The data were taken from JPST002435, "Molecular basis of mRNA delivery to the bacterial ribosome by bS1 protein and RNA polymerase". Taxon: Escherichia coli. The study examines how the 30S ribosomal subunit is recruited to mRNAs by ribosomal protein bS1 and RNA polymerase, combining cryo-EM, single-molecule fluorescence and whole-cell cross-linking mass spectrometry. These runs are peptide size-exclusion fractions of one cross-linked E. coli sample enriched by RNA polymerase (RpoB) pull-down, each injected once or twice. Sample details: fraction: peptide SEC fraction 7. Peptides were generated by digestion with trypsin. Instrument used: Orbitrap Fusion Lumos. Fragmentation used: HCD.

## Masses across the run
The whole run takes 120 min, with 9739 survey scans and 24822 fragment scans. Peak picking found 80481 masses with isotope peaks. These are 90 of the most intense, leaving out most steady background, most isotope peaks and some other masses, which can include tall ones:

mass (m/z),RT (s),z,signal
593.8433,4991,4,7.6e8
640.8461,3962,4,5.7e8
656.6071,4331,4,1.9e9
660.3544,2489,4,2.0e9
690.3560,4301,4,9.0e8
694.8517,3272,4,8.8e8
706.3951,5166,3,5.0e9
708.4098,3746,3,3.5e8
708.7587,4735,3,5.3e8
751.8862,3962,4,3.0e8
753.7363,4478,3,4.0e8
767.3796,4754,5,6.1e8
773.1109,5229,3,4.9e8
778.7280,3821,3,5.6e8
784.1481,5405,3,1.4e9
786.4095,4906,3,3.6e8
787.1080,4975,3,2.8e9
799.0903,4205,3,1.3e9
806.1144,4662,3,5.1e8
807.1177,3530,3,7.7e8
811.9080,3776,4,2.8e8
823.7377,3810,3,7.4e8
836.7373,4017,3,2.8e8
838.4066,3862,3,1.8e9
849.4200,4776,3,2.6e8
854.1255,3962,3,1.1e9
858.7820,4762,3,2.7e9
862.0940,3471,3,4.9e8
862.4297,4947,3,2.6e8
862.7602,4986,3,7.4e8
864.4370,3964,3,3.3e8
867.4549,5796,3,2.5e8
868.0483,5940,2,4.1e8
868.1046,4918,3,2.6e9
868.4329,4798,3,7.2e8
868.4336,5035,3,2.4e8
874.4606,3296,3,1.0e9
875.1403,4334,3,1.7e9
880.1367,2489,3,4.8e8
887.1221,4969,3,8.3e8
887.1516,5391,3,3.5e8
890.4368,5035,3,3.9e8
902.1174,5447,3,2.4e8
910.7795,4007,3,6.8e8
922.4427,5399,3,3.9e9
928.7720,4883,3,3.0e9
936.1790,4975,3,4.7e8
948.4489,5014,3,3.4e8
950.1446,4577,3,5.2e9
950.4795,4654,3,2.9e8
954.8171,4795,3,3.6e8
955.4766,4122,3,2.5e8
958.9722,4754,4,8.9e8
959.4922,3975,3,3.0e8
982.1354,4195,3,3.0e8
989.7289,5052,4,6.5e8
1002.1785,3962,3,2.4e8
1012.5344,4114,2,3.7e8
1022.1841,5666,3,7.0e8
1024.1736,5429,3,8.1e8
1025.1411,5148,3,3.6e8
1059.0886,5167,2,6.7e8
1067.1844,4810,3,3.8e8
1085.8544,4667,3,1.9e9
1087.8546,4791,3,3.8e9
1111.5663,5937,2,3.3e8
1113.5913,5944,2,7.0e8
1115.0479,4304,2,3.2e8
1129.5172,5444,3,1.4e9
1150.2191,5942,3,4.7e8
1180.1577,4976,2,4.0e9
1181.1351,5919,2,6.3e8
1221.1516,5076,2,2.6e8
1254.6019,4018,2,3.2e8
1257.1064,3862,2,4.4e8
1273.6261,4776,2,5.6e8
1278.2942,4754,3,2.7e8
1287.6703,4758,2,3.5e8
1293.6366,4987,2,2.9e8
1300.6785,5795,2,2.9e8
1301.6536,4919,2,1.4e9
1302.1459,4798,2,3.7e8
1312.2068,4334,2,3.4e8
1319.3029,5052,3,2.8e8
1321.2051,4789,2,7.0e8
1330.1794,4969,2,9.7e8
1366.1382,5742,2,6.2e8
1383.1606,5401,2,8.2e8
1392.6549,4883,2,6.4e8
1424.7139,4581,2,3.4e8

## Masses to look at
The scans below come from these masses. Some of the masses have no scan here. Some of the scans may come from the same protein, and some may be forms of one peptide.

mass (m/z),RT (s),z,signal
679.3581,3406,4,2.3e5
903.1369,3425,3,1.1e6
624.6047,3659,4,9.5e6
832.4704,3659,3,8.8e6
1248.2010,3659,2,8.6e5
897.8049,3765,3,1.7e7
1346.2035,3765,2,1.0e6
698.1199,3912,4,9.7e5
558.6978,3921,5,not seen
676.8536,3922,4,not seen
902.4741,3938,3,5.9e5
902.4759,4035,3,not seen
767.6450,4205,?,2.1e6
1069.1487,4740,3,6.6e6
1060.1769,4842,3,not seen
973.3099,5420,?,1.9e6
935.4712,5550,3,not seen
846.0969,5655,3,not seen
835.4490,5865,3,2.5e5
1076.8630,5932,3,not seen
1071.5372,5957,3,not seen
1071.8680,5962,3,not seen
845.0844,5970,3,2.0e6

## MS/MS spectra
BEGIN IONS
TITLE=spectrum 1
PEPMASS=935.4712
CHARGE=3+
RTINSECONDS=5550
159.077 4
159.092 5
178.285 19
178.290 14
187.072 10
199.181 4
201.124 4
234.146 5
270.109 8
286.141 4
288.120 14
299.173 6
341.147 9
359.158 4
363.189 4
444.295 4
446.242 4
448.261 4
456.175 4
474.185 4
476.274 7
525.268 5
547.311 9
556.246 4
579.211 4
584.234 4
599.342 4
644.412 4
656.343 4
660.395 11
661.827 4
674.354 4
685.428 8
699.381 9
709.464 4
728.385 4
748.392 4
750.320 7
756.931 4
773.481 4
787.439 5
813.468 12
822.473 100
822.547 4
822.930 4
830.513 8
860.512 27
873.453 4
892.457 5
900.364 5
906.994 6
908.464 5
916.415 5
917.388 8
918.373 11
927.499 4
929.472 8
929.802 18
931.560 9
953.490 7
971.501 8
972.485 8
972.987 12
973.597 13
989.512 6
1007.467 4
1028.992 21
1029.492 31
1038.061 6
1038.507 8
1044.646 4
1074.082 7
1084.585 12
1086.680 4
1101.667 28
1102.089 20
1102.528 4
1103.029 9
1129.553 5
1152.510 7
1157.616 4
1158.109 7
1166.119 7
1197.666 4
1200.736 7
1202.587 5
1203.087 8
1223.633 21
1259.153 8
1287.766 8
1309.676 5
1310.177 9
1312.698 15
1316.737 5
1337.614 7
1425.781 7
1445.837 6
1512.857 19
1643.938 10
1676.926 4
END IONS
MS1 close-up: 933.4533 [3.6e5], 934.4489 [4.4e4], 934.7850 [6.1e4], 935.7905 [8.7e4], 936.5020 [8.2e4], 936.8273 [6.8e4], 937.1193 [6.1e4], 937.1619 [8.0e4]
Peak annotations:
234.146: y2
363.189: y3
476.274: y4
547.311: y5
660.395: y6
773.481: y7
860.512: y8
973.597: y9
1086.680: y10
1316.737: y12
1512.857: y14
756.931: y14^2
906.994: y16^2
1038.061: y18^2
1102.089: y20^2
1166.119: y21^2
1223.633: y22^2
1259.153: y23^2
1309.676: y24^2
873.453: y24^3
187.072: b2
288.120: b3
359.158: b4
474.185: b5
916.415: b17^2
1129.553: b21^2
1157.616: y21-17^2
270.109: b3-18
341.147: b4-18
456.175: b5-18
584.234: b6-18
556.246: b11-18^2
1007.467: b19-18^2
159.077: a2
929.472: precursor-18^3
929.802: precursor-17^3
1158.109: y21-17^2 isotope
1310.177: y24^2 isotope
Best hit: GETADQGAYVHYPVDDLLSILALESK [very high]
From: 4-alpha-glucanotransferase (malQ, P15977)

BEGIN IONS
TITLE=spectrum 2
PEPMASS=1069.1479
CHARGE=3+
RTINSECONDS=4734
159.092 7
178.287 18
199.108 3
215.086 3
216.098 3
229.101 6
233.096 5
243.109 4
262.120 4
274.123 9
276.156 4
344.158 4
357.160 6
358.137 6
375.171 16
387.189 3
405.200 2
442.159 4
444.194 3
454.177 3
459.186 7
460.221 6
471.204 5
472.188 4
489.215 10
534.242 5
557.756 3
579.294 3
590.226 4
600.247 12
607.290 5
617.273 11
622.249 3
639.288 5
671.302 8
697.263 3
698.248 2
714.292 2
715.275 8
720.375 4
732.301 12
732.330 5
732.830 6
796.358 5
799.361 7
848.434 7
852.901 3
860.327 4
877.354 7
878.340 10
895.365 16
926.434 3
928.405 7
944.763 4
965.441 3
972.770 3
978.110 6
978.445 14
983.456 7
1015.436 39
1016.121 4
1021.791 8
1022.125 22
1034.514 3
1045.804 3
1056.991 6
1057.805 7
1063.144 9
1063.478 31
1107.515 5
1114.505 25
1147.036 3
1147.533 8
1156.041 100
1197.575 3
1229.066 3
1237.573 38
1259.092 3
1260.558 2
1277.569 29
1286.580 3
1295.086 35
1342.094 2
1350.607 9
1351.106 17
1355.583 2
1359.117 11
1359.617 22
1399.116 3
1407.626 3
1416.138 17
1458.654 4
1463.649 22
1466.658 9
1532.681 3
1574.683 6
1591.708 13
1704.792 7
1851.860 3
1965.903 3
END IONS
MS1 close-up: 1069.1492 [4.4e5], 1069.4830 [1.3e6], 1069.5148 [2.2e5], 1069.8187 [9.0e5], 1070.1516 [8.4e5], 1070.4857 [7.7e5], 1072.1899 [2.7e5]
Peak annotations:
276.156: y2
405.200: y3
534.242: y4
671.302: y5
799.361: y6
928.405: y7
1015.436: y8
1114.505: y9
557.756: y9^2
1277.569: y10
639.288: y10^2
1463.649: y11
732.330: y11^2
1591.708: y12
796.358: y12^2
1704.792: y13
852.901: y13^2
1851.860: y14
926.434: y14^2
1965.903: y15
983.456: y15^2
1056.991: y16^2
1107.515: y17^2
1156.041: y18^2
1237.573: y19^2
1295.086: y20^2
1359.117: y21^2
1416.138: y22^2
1466.658: y23^2
978.110: y23^3
1021.791: y24^3
274.123: b3
375.171: b4
489.215: b5
617.273: b6
732.301: b7
895.365: b8
387.189: y3-18
1574.683: y12-17
1147.036: y18-18^2
1147.533: y18-17^2
1229.066: y19-17^2
1286.580: y20-17^2
1350.607: y21-17^2
1407.626: y22-17^2
357.160: b4-18
471.204: b5-18
472.188: b5-17
600.247: b6-17
714.292: b7-18
715.275: b7-17
877.354: b8-18
878.340: b8-17
1063.144: precursor-18^3
1063.478: precursor-17^3
199.108: internal PT
215.086: internal MT-18
216.098: internal TN
233.096: internal MT
243.109: internal NQ
262.120: internal FN
344.158: internal TNQ
358.137: internal NQD
459.186: internal TNQD
460.221: internal PTFN
607.290: internal PTFNF
720.375: internal PTFNFL
159.092: immonium W
732.830: y11^2 isotope
978.445: y23^3 isotope
1022.125: y24^3 isotope
1351.106: y21-17^2 isotope
1359.617: y21^2 isotope
Best hit: AAMTNQDYPTFNFLQWYVSEQHEEEK [very high]
From: Bacterial non-heme ferritin (ftnA, P0A9A0)

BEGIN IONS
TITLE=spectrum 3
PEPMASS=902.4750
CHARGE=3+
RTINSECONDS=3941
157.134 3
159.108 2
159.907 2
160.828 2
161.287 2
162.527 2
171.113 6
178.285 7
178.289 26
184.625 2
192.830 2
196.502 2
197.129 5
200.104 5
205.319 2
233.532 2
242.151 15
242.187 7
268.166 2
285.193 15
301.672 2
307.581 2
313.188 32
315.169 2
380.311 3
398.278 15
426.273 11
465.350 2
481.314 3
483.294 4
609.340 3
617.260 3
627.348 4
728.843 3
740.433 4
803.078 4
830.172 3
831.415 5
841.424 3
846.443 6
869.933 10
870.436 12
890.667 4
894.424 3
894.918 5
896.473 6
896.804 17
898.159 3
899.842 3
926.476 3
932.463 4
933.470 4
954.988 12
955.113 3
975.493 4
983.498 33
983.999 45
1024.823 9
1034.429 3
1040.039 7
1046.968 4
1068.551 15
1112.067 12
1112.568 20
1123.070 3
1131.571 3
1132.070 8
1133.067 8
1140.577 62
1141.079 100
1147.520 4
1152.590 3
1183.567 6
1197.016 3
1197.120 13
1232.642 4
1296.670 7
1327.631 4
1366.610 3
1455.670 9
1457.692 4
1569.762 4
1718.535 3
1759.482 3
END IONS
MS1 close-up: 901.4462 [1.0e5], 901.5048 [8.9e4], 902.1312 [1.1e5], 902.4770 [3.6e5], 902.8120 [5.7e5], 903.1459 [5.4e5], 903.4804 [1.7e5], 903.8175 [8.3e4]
Peak annotations:
831.415: y8
932.463: y9
1183.567: y11
1455.670: y13
841.424: y15^2
869.933: y16^2
926.476: y17^2
954.988: y18^2
983.498: y19^2
1040.039: y20^2
1068.551: y21^2
1112.067: y22^2
1140.577: y23^2
1197.120: y24^2
1232.642: y25^2
1296.670: y27^2
171.113: b2
242.151: b3
313.188: b4
426.273: b5
483.294: b6
627.348: b8
740.433: b9
1131.571: y23-18^2
1132.070: y23-17^2
609.340: b8-18
285.193: a4
398.278: a5
896.473: precursor-18^3
896.804: precursor-17^3
200.104: internal GAA
315.169: internal IGSG
870.436: y16^2 isotope
983.999: y19^2 isotope
1112.568: y22^2 isotope
1141.079: y23^2 isotope
Best hit: IGAAIGSGIGGLGLIE(me)ENHTSLMNGGPR [low] / IGAAIGSGIGGLGLIEE(me)NHTSLMNGGPR [low]
The peaks do not settle the modification site.
From: 3-oxoacyl-[acyl-carrier-protein] synthase 2 (fabF, P0AAI7)

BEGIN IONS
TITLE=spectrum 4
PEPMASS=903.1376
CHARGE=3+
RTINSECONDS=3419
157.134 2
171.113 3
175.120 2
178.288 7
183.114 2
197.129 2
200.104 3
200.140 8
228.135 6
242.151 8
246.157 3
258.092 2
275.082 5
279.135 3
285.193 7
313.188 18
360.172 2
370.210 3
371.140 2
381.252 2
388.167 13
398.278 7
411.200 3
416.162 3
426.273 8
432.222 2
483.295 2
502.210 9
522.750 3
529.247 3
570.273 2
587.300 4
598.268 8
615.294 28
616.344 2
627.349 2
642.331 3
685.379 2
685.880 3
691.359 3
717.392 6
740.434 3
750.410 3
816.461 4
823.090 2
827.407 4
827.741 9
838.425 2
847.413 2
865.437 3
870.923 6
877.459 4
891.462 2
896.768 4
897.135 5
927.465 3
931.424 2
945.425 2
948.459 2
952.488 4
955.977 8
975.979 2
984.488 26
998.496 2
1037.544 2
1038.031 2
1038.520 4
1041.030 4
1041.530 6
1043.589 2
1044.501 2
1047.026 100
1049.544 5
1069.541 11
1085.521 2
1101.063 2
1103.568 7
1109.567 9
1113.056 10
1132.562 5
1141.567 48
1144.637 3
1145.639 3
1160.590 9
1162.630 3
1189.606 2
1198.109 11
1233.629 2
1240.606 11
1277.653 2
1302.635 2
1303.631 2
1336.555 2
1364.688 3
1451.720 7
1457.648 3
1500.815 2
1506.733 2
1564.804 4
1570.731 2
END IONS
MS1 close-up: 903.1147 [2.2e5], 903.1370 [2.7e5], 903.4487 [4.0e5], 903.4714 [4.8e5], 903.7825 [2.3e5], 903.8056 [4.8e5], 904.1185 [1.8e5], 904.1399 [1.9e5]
Peak annotations:
175.120: y1
847.413: y8
948.459: y9
1085.521: y10
1457.648: y13
1570.731: y14
870.923: y16^2
927.465: y17^2
955.977: y18^2
984.488: y19^2
1041.030: y20^2
1069.541: y21^2
1113.056: y22^2
1141.567: y23^2
1198.109: y24^2
1233.629: y25^2
865.437: y27^3
171.113: b2
242.151: b3
313.188: b4
426.273: b5
483.295: b6
627.349: b8
740.434: b9
1506.733: y14-64
952.488: y19-64^2
975.979: y19-17^2
1037.544: y21-64^2
1109.567: y23-64^2
1132.562: y23-18^2
1189.606: y24-17^2
285.193: a4
398.278: a5
897.135: precursor-18^3
200.104: internal GAA
228.135: internal GIG
1041.530: y20^2 isotope
Best hit: IGAAIGSGIGGLGLIEENHTSLM(ox)NGGPR [very high]
From: 3-oxoacyl-[acyl-carrier-protein] synthase 2 (fabF, P0AAI7)

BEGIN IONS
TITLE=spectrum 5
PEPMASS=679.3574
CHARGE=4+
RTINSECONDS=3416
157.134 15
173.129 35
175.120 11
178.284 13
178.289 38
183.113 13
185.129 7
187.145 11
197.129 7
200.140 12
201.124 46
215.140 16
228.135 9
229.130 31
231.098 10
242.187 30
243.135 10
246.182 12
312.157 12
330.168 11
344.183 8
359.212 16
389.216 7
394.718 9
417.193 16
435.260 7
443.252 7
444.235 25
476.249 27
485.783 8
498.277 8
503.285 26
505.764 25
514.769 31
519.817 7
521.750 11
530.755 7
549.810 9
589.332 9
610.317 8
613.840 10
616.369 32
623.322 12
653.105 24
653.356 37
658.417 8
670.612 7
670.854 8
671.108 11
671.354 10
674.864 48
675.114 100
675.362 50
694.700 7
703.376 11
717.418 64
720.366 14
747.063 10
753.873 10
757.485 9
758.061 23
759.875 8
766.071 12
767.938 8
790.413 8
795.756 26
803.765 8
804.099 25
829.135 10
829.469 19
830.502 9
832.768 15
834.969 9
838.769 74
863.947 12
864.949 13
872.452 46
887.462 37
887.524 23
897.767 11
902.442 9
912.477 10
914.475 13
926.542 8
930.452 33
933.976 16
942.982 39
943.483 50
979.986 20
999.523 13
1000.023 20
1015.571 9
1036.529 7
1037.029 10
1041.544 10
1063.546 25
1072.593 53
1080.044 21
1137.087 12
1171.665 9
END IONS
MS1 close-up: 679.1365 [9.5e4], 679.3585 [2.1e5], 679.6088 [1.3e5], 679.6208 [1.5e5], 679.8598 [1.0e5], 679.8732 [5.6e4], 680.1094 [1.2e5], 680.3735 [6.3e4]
Peak annotations:
389.216: y4
476.249: y5
589.332: y6
703.376: y7
790.413: y8
887.462: y9
444.235: y9^2
930.452: y18^2
979.986: y19^2
1036.529: y20^2
1080.044: y21^2
720.366: y21^3
758.061: y22^3
795.756: y23^3
838.769: y24^3
872.452: y25^3
201.124: b2
330.168: b3
443.252: b4
914.475: b17^2
671.354: b19^3
1063.546: b20^2
747.063: b21^3
183.113: b2-18
312.157: b3-18
173.129: a2
228.135: internal GLG
344.183: internal TEL
1037.029: y20^2 isotope
Best hit: VTELLSLVGLGDKHDSYPSNLSGGQK [very high]
From: Methionine import ATP-binding protein MetN (metN, P63356)

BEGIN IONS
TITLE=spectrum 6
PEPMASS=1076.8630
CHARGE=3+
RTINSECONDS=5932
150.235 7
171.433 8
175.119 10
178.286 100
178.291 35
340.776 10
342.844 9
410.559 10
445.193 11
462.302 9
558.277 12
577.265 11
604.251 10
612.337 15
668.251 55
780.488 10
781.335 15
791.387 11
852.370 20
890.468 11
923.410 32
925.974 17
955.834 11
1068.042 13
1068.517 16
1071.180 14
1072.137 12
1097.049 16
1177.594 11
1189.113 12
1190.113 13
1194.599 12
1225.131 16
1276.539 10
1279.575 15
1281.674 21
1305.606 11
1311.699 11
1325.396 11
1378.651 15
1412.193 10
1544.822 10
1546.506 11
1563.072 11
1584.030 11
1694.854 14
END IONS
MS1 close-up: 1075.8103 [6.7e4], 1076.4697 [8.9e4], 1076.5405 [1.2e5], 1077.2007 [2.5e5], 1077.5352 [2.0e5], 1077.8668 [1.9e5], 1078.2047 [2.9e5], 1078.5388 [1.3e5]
Peak annotations:
175.119: y1
668.251: y5
781.335: y6
852.370: y7
923.410: y8
1279.575: y11
1378.651: y12
445.193: b4
558.277: b5
791.387: b14^2
1694.854: b15
925.974: b17^2
1097.049: b20^2
1189.113: b22^2
604.251: y5-64
1071.180: precursor-17^3
Best hit: DDTILVSIMHVNNEIGVVQDIAAIGEM(ox)C(cam)R [high]
From: Cysteine desulfurase IscS (iscS, P0A6B9)

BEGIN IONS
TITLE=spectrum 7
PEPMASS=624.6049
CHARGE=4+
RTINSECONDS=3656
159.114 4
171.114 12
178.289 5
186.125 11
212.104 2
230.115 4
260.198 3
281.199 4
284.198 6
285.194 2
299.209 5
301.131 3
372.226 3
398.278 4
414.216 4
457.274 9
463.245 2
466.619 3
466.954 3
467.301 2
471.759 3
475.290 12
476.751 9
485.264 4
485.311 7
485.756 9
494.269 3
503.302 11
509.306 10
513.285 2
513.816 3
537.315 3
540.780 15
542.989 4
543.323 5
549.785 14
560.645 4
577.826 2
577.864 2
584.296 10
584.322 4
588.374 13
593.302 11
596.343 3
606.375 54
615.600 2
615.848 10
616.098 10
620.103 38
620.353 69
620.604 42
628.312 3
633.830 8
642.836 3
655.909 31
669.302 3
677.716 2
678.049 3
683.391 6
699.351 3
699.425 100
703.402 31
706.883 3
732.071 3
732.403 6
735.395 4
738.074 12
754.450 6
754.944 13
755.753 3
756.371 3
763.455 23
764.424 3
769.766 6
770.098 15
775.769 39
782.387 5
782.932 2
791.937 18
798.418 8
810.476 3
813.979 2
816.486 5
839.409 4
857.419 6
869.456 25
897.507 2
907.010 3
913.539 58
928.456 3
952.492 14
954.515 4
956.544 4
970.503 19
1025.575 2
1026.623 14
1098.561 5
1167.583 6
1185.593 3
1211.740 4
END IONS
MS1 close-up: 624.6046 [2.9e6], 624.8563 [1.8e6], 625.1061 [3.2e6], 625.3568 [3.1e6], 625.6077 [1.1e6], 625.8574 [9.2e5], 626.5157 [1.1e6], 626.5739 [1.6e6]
Peak annotations:
260.198: y2
475.290: y4
588.374: y5
703.402: y6
816.486: y7
913.539: y8
457.274: y8^2
1026.623: y9
513.816: y9^2
577.864: y10^2
1211.740: y11
606.375: y11^2
655.909: y12^2
699.425: y13^2
466.619: y13^3
763.455: y14^2
509.306: y14^3
813.979: y15^2
542.989: y15^3
907.010: y17^2
956.544: y18^2
738.074: y20^3
775.769: y21^3
171.114: b2
284.198: b3
584.322: b5
683.391: b6
798.418: b7
869.456: b8
970.503: b9
485.756: b9^2
1098.561: b10
549.785: b10^2
1185.593: b11
593.302: b11^2
642.836: b12^2
735.395: b14^2
791.937: b15^2
560.645: b16^3
954.515: b18^2
754.450: y14-18^2
754.944: y14-17^2
952.492: b9-18
476.751: b9-18^2
540.780: b10-18^2
1167.583: b11-18
584.296: b11-18^2
633.830: b12-18^2
782.932: b15-18^2
620.103: precursor-18^4
620.353: precursor-17^4
186.125: internal GK
212.104: internal TQ-18
230.115: internal TQ
285.194: internal VGK
299.209: internal GKL
301.131: internal YH
372.226: internal SVGK
398.278: internal VGKL
414.216: internal IYH
513.285: internal IYHV
466.954: y13^3 isotope
543.323: y15^3 isotope
620.604: precursor-17^4 isotope
Best hit: GIIYHVDATQSVGKLPIDLSQLK [very high]
From: Cysteine desulfurase IscS (iscS, P0A6B9)

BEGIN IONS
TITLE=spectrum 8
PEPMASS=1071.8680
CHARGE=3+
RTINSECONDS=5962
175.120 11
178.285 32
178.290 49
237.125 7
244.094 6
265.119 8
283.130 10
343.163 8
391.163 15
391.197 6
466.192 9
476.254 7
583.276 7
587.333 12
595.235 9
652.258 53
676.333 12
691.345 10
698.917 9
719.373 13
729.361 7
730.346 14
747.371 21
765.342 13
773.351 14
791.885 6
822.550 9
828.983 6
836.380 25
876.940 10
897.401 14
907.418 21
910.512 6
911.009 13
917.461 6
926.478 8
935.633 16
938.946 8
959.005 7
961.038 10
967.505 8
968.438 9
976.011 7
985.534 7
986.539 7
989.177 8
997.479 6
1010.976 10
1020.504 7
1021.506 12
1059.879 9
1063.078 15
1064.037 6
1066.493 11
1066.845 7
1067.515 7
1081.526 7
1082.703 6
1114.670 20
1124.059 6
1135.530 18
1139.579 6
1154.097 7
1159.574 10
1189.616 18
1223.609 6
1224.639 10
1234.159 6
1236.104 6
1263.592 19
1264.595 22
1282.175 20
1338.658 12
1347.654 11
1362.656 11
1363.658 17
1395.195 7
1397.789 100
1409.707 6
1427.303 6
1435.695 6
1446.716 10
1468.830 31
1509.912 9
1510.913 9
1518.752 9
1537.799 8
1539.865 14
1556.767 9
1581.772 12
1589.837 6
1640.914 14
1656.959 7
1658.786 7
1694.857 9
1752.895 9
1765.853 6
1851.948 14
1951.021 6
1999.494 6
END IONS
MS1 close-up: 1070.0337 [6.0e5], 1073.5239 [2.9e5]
Peak annotations:
175.120: y1
466.192: y3
595.235: y4
652.258: y5
765.342: y6
836.380: y7
907.418: y8
1020.504: y9
1135.530: y10
1263.592: y11
1362.656: y12
1518.752: y14
1224.639: b11
1581.772: b14
1694.857: b15
1435.695: b13-17
917.461: b17-17^2
343.163: internal VQD
1021.506: y9 isotope
1264.595: y11 isotope
1363.658: y12 isotope
Best hit: DDTILVSIMHVNNEIGVVQDIAAIGEMC(cam)R at M+1 [moderate] / DDTILVSIMHVNN(deam)EIGVVQDIAAIGEMC(cam)R [very low] / DDTILVSIMHVN(deam)NEIGVVQDIAAIGEMC(cam)R [very low]
From: Cysteine desulfurase IscS (iscS, P0A6B9)

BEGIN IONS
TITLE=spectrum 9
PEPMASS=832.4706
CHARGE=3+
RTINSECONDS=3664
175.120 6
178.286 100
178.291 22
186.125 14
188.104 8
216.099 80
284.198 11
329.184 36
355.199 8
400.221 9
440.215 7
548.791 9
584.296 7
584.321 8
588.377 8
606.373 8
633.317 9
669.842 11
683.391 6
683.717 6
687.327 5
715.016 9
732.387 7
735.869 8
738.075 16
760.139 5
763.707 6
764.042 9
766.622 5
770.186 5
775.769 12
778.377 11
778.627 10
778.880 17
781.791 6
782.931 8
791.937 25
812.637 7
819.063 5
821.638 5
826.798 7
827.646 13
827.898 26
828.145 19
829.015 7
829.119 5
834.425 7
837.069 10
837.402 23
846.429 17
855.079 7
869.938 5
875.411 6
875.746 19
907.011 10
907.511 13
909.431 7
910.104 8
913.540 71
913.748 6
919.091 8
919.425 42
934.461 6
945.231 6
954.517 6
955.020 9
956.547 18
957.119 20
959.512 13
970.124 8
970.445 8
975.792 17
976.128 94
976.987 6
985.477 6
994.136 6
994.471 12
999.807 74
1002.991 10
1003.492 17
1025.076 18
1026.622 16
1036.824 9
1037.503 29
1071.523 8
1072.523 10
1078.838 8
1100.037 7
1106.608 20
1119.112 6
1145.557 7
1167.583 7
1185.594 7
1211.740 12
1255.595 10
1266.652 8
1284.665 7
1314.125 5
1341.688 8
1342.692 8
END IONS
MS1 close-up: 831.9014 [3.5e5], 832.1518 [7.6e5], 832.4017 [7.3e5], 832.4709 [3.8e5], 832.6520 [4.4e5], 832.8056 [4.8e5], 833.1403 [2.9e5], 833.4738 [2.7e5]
The same neutral mass as scan 7, at another charge and at about the same time. Shared peaks include that scan's y8, y9, y11, y11^2, y17^2, y18^2, y20^3 and y21^3.
Peak annotations:
588.377: y5
913.540: y8
1026.622: y9
1211.740: y11
606.373: y11^2
907.011: y17^2
956.547: y18^2
1025.076: y19^2
1106.608: y20^2
738.075: y20^3
775.769: y21^3
284.198: b3
584.321: b5
683.391: b6
1185.594: b11
1284.665: b12
1341.688: b13
791.937: b15^2
954.517: b18^2
1167.583: b11-18
584.296: b11-18^2
1266.652: b12-18
782.931: b15-18^2
826.798: precursor-17^3
329.184: internal LSQ
907.511: y17^2 isotope
955.020: b18^2 isotope
1342.692: b13 isotope
Best hit: GIIYHVDATQSVGKLPIDLSQLK [high]
From: Cysteine desulfurase IscS (iscS, P0A6B9)

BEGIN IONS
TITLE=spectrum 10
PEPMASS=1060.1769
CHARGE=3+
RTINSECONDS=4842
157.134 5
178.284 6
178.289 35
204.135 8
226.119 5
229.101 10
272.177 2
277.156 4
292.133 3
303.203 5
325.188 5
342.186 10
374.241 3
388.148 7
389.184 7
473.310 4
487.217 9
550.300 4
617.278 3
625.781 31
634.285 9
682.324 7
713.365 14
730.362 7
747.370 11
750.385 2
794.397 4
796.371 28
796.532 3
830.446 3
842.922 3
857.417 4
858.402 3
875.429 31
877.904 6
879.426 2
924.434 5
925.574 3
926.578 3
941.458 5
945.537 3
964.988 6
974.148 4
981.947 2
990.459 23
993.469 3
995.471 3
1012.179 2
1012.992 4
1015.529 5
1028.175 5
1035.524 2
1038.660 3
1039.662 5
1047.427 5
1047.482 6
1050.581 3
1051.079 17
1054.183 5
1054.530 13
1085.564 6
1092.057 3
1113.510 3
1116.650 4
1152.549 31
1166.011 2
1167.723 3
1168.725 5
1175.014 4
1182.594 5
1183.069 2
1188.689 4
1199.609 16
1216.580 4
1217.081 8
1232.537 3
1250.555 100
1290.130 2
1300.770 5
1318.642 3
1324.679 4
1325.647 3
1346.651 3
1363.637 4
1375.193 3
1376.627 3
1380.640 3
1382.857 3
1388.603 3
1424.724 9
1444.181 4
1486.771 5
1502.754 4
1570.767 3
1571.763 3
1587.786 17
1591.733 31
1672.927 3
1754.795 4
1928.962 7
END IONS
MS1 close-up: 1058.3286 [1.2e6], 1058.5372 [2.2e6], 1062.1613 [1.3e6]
Peak annotations:
204.135: y2
303.203: y3
750.385: y7
879.426: y8
993.469: y9
1250.555: y11
625.781: y11^2
1363.637: y12
682.324: y12^2
1591.733: y14
796.371: y14^2
1754.795: y15
877.904: y15^2
990.459: y17^2
1047.482: y18^2
1152.549: y20^2
1216.580: y21^2
1346.651: y23^2
388.148: b4
487.217: b5
634.285: b6
747.370: b7
875.429: b8
1085.564: b10
1199.609: b11
1424.724: b13
1587.786: b14
1928.962: b17
1232.537: y11-18
981.947: y17-17^2
857.417: b8-18
858.402: b8-17
1570.767: b14-17
226.119: internal QP
229.101: internal PM
325.188: internal PLN
342.186: internal PMI
389.184: internal PQY
550.300: internal PLNPQ
617.278: internal PQYPM
713.365: internal PLNPQY
730.362: internal PQYPMI
1217.081: y21^2 isotope
1571.763: b14-17 isotope
Best hit: DSGQVFLQPLNPQYPMIPC(cam)NESC(pam)SVVGK [low]
From: Phage repressor protein CI (ECs_0274, Q8X7M5), if the peptide is right

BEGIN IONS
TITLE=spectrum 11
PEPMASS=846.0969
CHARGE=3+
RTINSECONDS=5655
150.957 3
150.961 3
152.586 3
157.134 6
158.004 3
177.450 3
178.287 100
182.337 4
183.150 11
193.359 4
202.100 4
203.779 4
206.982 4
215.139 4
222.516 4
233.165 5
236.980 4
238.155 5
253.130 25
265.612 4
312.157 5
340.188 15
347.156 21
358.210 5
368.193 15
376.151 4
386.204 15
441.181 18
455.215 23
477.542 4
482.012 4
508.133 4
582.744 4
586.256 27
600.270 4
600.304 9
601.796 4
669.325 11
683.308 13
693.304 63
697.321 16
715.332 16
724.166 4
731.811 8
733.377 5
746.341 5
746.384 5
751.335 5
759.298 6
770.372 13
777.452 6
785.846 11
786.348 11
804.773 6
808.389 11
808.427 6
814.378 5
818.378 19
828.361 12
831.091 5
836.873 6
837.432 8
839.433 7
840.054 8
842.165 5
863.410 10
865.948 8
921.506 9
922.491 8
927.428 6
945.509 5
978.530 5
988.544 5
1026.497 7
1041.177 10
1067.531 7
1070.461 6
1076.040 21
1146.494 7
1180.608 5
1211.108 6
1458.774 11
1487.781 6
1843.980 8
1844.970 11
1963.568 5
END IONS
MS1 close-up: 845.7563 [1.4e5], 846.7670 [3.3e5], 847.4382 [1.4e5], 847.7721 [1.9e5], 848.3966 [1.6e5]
Peak annotations:
253.130: y2
693.304: y6
347.156: y6^2
863.410: y8
808.389: y15^2
1076.040: y20^2
386.204: b5
808.427: b9
921.506: b10
978.530: b11
1487.781: b16
1843.980: b19
1067.531: y20-17^2
1180.608: y23-18^2
368.193: b5-18
358.210: a5
441.181: internal PPMD
1844.970: b19 isotope
Best hit: ASVGAPPDILGPLGQNWGLPPMDPH [high]
From: 4-alpha-glucanotransferase (malQ, P15977)

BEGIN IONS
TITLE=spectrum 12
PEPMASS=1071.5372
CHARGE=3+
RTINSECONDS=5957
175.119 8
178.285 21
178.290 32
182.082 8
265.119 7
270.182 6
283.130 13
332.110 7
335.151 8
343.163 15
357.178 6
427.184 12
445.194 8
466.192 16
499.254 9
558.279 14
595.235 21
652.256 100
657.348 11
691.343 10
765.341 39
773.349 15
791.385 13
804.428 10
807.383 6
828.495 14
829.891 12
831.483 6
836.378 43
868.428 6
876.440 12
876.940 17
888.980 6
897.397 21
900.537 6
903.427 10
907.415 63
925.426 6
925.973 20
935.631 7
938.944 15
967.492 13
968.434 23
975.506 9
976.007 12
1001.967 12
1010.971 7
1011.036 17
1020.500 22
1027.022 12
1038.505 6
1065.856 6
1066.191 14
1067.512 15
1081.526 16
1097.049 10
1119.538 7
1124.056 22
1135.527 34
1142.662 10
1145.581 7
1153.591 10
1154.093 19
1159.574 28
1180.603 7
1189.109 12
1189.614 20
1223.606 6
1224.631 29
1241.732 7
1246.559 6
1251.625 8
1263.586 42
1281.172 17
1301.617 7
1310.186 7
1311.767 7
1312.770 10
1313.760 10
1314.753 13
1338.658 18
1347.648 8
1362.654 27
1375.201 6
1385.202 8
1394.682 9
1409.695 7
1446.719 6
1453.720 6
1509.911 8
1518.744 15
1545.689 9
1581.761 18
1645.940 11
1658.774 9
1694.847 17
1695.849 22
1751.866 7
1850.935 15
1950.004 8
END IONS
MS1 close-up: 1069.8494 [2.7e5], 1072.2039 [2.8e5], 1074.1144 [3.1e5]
Compared with scan 6, the neutral mass is about 15.98 Da lighter. The peaks in common include scan 6's b4, b5, b14^2, b15, b17^2, b20^2, b22^2 and y1. Moved by the same mass: scan 6's y6 to 765.341, y7 to 836.378, y8 to 907.415, y11 to 1263.586, y12 to 1362.654.
Peak annotations:
175.119: y1
335.151: y2
466.192: y3
595.235: y4
652.256: y5
765.341: y6
836.378: y7
907.415: y8
1020.500: y9
1135.527: y10
1263.586: y11
1362.654: y12
1518.744: y14
332.110: b3
445.194: b4
558.279: b5
657.348: b6
1224.631: b11
1581.761: b14
791.385: b14^2
1694.847: b15
1751.866: b16
876.440: b16^2
1850.935: b17
925.973: b17^2
1950.004: b18
975.506: b18^2
1097.049: b20^2
1153.591: b21^2
1189.109: b22^2
1281.172: b24^2
1246.559: y11-17
427.184: b4-18
1180.603: b22-17^2
1065.856: precursor-17^3
270.182: internal IGV
343.163: internal VQD
357.178: internal NEI
876.940: b16^2 isotope
976.007: b18^2 isotope
1066.191: precursor-17^3 isotope
1154.093: b21^2 isotope
1189.614: b22^2 isotope
1695.849: b15 isotope
Best hit: DDTILVSIMHVNNEIGVVQDIAAIGEMC(cam)R [very high]
From: Cysteine desulfurase IscS (iscS, P0A6B9)

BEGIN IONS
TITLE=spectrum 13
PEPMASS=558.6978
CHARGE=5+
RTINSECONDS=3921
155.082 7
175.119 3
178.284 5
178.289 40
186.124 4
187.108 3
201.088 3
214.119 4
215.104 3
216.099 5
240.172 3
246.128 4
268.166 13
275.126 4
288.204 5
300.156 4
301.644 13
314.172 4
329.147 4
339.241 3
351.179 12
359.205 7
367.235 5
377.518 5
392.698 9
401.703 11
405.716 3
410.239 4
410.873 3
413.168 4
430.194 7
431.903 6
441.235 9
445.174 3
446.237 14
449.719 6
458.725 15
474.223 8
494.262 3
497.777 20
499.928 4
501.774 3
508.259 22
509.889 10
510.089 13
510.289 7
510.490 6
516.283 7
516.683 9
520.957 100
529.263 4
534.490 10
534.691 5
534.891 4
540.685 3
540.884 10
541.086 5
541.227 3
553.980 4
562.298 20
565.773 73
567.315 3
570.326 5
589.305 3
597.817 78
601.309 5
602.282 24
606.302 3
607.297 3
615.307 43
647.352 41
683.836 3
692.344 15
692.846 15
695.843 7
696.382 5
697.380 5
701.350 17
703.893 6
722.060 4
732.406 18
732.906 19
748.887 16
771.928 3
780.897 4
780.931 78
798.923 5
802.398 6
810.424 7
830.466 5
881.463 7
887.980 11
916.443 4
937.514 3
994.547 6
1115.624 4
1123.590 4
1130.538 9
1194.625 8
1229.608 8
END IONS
Peak annotations:
175.119: y1
359.205: y3
446.237: y4
696.382: y6
810.424: y7
405.716: y7^2
881.463: y8
441.235: y8^2
994.547: y9
497.777: y9^2
1123.590: y10
562.298: y10^2
1194.625: y11
597.817: y11^2
647.352: y12^2
431.903: y12^3
703.893: y13^2
732.406: y14^2
780.931: y15^2
520.957: y15^3
830.466: y16^2
553.980: y16^3
887.980: y17^2
937.514: y18^2
275.126: b2
474.223: b5
602.282: b6
301.644: b6^2
701.350: b7
351.179: b7^2
802.398: b8
401.703: b8^2
916.443: b9
458.725: b9^2
508.259: b10^2
1130.538: b11
565.773: b11^2
377.518: b11^3
1229.608: b12
615.307: b12^2
692.344: b14^2
748.887: b15^2
589.305: y11-17^2
771.928: y15-18^2
392.698: b8-18^2
449.719: b9-18^2
606.302: b12-18^2
683.836: b14-17^2
155.082: internal PG
186.124: internal NV-28
187.108: internal VD-28
201.088: internal AE
214.119: internal NV
215.104: internal VD
216.099: internal TN
268.166: internal PGL
300.156: internal VAE
314.172: internal VDV
329.147: internal NVD
367.235: internal VPGL
430.194: internal TNVD
567.315: internal PGLVAE
692.846: b14^2 isotope
732.906: y14^2 isotope
Best hit: HHGAAQVTNVDVPGLVAELANHLSPSR [very high]
From: DNA polymerase III subunit delta' (holB, P28631)

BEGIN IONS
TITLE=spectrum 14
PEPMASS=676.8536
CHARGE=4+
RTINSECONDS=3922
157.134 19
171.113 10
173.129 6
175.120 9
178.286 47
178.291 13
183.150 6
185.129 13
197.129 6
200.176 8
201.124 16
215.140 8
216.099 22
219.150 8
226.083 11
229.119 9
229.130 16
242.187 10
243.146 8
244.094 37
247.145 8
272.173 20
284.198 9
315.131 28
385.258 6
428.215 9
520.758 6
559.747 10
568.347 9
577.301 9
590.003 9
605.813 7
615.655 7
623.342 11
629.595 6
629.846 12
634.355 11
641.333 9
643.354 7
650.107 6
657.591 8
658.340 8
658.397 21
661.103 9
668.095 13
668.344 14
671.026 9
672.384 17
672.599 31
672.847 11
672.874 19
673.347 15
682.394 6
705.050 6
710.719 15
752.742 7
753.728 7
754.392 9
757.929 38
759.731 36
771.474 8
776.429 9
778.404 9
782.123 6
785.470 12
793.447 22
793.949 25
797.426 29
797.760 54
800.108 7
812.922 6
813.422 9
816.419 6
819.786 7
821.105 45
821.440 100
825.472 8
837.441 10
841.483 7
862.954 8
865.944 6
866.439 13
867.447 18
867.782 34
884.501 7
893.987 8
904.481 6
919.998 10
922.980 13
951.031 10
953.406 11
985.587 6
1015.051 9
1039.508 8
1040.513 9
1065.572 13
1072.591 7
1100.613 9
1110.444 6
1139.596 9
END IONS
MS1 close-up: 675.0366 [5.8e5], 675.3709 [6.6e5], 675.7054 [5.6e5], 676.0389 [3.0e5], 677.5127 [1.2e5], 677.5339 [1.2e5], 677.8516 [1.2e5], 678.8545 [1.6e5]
Peak annotations:
672.384: y6
785.470: y7
985.587: y9
1100.613: y10
837.441: y15^2
893.987: y16^2
1015.051: y18^2
1065.572: y19^2
710.719: y19^3
759.731: y20^3
797.426: y21^3
821.105: y22^3
244.094: b2
315.131: b3
428.215: b4
242.187: y2-18
634.355: y12-17^2
226.083: b2-18
216.099: a2
672.599: precursor-17^4
672.847: precursor-17^4 isotope
797.760: y21^3 isotope
821.440: y22^3 isotope
Best hit: NEALM(ox)TEILHDHAIDTVIHFAGLK [high]
From: UDP-glucose 4-epimerase (galE, P09147)

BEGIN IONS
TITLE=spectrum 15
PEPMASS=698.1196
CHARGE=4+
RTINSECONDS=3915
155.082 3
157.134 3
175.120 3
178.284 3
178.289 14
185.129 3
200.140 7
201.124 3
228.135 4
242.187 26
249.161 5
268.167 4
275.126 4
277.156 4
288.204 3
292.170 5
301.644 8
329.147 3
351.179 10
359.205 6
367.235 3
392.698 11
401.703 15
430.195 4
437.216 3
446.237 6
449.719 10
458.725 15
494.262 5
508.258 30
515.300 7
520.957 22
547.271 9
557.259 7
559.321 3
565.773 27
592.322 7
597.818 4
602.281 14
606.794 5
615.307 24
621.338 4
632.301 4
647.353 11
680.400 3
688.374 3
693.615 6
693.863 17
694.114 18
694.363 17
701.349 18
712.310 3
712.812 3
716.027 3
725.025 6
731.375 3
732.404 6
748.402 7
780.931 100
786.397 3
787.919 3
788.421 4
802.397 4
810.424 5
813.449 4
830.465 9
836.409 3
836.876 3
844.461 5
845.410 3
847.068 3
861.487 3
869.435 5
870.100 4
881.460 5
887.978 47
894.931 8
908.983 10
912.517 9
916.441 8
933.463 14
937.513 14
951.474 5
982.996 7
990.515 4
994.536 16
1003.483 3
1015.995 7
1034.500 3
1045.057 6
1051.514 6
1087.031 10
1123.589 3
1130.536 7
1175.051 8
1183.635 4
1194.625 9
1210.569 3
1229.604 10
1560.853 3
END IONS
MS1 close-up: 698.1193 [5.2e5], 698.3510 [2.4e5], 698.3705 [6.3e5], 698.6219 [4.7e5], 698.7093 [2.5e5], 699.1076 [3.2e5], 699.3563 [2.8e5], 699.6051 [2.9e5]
Same neutral mass as scan 13, in a different charge state and at about the same time. Recurring here: that scan's y11^2, y12^2, y14^2, y15^2, y15^3, y16^2, y17^2 and y18^2.
Peak annotations:
175.120: y1
359.205: y3
446.237: y4
559.321: y5
810.424: y7
881.460: y8
1123.589: y10
1194.625: y11
597.818: y11^2
647.353: y12^2
732.404: y14^2
1560.853: y15
780.931: y15^2
520.957: y15^3
830.465: y16^2
887.978: y17^2
592.322: y17^3
937.513: y18^2
1045.057: y20^2
275.126: b2
602.281: b6
301.644: b6^2
701.349: b7
351.179: b7^2
802.397: b8
401.703: b8^2
916.441: b9
458.725: b9^2
508.258: b10^2
1130.536: b11
565.773: b11^2
1229.604: b12
615.307: b12^2
990.515: b20^2
392.698: b8-18^2
449.719: b9-18^2
557.259: b11-17^2
606.794: b12-17^2
693.615: precursor-18^4
693.863: precursor-17^4
155.082: internal PG
157.134: internal LA-28
185.129: internal LA
200.140: internal QV-28
201.124: internal VT
228.135: internal QV
268.167: internal PGL
329.147: internal NVD
367.235: internal VPGL
430.195: internal TNVD
694.114: precursor-17^4 isotope
694.363: precursor-17^4 2nd isotope
Best hit: HHGAAQVTNVDVPGLVAELANHLSPSR [very high]
From: DNA polymerase III subunit delta' (holB, P28631)

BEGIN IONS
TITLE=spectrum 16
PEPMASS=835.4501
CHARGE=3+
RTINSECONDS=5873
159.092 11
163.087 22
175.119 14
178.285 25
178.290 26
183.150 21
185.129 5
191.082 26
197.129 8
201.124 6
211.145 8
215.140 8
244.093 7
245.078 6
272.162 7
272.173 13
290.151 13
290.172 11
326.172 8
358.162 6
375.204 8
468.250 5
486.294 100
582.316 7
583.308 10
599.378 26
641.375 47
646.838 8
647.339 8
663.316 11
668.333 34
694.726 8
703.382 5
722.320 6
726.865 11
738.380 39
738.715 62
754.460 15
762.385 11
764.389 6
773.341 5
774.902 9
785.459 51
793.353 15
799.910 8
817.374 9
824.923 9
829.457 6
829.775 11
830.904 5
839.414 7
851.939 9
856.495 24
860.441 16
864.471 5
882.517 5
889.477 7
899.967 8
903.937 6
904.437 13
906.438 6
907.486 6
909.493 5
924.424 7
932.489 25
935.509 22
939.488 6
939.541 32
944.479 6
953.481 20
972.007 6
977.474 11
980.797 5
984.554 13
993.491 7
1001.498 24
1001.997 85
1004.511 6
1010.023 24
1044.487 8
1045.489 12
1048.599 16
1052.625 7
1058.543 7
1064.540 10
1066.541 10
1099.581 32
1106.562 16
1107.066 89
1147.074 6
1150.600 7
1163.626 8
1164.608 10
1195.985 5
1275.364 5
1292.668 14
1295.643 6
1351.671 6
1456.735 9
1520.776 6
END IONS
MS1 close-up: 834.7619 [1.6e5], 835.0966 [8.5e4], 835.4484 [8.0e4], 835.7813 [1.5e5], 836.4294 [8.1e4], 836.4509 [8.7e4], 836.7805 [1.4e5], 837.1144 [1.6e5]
Peak annotations:
175.119: y1
641.375: y6
754.460: y7
882.517: y8
939.541: y9
1052.625: y10
468.250: b9^2
1066.541: b10
583.308: b11^2
1351.671: b13
726.865: b14^2
932.489: b18^2
972.007: b19-18^2
829.775: precursor-17^3
Best hit: HLLDGSLQAMVADTLGQLPALNAR [high]
From: Colanic acid biosynthesis protein WcaK (wcaK, P71242)

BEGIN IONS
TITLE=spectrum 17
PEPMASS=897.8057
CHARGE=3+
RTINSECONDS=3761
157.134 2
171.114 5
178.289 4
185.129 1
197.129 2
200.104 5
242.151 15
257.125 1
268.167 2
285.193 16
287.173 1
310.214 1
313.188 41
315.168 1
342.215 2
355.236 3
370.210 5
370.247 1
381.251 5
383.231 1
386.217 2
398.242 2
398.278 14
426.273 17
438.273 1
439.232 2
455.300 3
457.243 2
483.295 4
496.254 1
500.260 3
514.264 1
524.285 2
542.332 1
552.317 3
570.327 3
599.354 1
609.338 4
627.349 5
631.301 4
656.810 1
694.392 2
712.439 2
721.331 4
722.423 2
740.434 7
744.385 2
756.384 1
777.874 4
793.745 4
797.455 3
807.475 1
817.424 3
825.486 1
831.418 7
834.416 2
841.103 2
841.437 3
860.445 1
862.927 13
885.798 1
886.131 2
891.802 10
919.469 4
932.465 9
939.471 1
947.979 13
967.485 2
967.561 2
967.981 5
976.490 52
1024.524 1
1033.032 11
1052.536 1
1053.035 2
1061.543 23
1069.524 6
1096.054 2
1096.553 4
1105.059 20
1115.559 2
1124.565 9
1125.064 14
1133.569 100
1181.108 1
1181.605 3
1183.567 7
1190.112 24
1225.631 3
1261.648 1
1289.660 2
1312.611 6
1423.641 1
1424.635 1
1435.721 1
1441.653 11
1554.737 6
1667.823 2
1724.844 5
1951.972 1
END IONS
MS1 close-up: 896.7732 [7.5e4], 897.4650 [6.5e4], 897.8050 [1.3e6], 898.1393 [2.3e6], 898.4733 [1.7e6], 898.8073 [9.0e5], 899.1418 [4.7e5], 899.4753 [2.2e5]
Compared with scan 4, the neutral mass is about 16.00 Da lighter. Shared peaks include that scan's b2, b3, b4, b5, b6, b8 and b9. Moved by the same mass: that scan's y8 to 831.418, y9 to 932.465, y10 to 1069.524, y13 to 1441.653, y14 to 1554.737.
Peak annotations:
386.217: y4
500.260: y5
631.301: y6
744.385: y7
831.418: y8
932.465: y9
1069.524: y10
1183.567: y11
1312.611: y12
656.810: y12^2
1441.653: y13
721.331: y13^2
1554.737: y14
777.874: y14^2
1667.823: y15
834.416: y15^2
1724.844: y16
862.927: y16^2
919.469: y17^2
947.979: y18^2
1951.972: y19
976.490: y19^2
1033.032: y20^2
1061.543: y21^2
1105.059: y22^2
1133.569: y23^2
1190.112: y24^2
1225.631: y25^2
817.424: y25^3
841.103: y26^3
1289.660: y27^2
171.114: b2
242.151: b3
313.188: b4
426.273: b5
483.295: b6
570.327: b7
627.349: b8
740.434: b9
797.455: b10
967.561: b12
1423.641: y13-18
1424.635: y13-17
939.471: y18-17^2
967.485: y19-18^2
967.981: y19-17^2
1024.524: y20-17^2
1052.536: y21-18^2
1053.035: y21-17^2
1096.054: y22-18^2
1124.565: y23-18^2
1125.064: y23-17^2
1181.108: y24-18^2
1181.605: y24-17^2
552.317: b7-18
609.338: b8-18
722.423: b9-18
285.193: a4
398.278: a5
455.300: a6
542.332: a7
599.354: a8
712.439: a9
891.802: precursor-18^3
157.134: internal AI-28
185.129: internal AI
200.104: internal GAA
315.168: internal IGSG
439.232: internal HTSL
841.437: y26^3 isotope
1096.553: y22-18^2 isotope
Best hit: IGAAIGSGIGGLGLIEENHTSLMNGGPR [very high]
From: 3-oxoacyl-[acyl-carrier-protein] synthase 2 (fabF, P0AAI7)

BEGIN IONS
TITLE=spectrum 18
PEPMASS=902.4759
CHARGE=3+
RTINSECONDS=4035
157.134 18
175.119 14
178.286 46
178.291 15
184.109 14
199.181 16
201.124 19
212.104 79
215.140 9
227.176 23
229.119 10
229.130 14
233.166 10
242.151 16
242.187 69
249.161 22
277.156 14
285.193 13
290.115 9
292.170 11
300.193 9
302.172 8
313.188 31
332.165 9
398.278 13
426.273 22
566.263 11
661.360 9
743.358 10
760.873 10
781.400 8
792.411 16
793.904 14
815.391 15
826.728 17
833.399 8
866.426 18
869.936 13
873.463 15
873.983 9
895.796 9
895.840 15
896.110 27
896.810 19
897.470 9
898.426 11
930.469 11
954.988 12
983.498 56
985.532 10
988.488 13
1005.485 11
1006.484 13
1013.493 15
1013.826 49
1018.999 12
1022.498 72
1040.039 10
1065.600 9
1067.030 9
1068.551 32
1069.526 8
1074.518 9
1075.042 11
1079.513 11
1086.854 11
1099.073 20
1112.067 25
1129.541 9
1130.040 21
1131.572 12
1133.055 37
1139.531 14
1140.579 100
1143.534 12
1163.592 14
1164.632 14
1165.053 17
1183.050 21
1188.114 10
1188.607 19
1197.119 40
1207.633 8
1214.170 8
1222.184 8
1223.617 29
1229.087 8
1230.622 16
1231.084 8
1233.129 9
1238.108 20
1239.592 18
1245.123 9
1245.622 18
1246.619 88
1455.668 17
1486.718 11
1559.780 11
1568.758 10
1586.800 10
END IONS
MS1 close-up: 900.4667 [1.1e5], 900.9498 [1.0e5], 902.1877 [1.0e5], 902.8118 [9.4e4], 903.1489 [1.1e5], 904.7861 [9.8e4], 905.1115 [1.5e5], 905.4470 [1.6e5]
Peak annotations:
175.119: y1
1069.526: y10
1455.668: y13
1568.758: y14
869.936: y16^2
954.988: y18^2
983.498: y19^2
1040.039: y20^2
1068.551: y21^2
1112.067: y22^2
1140.579: y23^2
1197.119: y24^2
242.151: b3
313.188: b4
426.273: b5
1131.572: y23-18^2
1188.114: y24-18^2
1188.607: y24-17^2
285.193: a4
398.278: a5
212.104: internal GGP
302.172: internal TSL
332.165: internal SLM
Best hit: IGAAIGSGIGGLGLIE(me)ENHTSLMNGGPR [very low] / IGAAIGSGIGGLGLIEE(me)NHTSLMNGGPR [very low]
The peaks do not settle the modification site.
From: 3-oxoacyl-[acyl-carrier-protein] synthase 2 (fabF, P0AAI7), if the peptide is right

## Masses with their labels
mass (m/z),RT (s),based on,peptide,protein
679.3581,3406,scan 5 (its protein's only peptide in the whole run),VTELLSLVGLGDKHDSYPSNLSGGQK,metN (rests on one peptide)
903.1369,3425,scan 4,IGAAIGSGIGGLGLIEENHTSLM(ox)NGGPR,fabF
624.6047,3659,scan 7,GIIYHVDATQSVGKLPIDLSQLK,iscS
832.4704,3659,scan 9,GIIYHVDATQSVGKLPIDLSQLK,iscS
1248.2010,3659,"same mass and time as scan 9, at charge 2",GIIYHVDATQSVGKLPIDLSQLK,iscS
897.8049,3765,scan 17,IGAAIGSGIGGLGLIEENHTSLMNGGPR,fabF
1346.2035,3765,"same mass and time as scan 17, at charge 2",IGAAIGSGIGGLGLIEENHTSLMNGGPR,fabF
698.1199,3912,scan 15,HHGAAQVTNVDVPGLVAELANHLSPSR,holB
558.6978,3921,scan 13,HHGAAQVTNVDVPGLVAELANHLSPSR,holB
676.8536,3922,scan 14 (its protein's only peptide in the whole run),NEALM(ox)TEILHDHAIDTVIHFAGLK,galE (rests on one peptide)
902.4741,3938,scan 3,IGAAIGSGIGGLGLIE(me)ENHTSLMNGGPR (site uncertain),fabF
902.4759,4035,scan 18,IGAAIGSGIGGLGLIE(me)ENHTSLMNGGPR (only a guess),"fabF, if the peptide is right"
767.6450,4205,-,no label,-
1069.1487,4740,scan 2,AAMTNQDYPTFNFLQWYVSEQHEEEK,ftnA
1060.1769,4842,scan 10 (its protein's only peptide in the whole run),DSGQVFLQPLNPQYPMIPC(cam)NESC(pam)SVVGK (uncertain),"Phage repressor protein CI (Q8X7M5), if the peptide is right (rests on one peptide)"
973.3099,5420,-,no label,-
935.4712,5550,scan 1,GETADQGAYVHYPVDDLLSILALESK,malQ
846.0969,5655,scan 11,ASVGAPPDILGPLGQNWGLPPMDPH,malQ
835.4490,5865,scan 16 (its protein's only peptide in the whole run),HLLDGSLQAMVADTLGQLPALNAR,wcaK (rests on one peptide)
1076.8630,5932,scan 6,DDTILVSIMHVNNEIGVVQDIAAIGEM(ox)C(cam)R,iscS
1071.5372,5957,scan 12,DDTILVSIMHVNNEIGVVQDIAAIGEMC(cam)R,iscS
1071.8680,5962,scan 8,DDTILVSIMHVNNEIGVVQDIAAIGEMC(cam)R at M+1 (modification uncertain),iscS
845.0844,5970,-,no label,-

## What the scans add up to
- Scans 1 and 11: 2 peptides of 4-alpha-glucanotransferase (malQ, P15977). These scans cover residues 397-421 and 462-487 of its 694 residues.
- Scans 6, 7, 8, 9 and 12: 2 peptides of Cysteine desulfurase IscS (iscS, P0A6B9). These scans cover residues 143-171 and 174-196 of its 404 residues.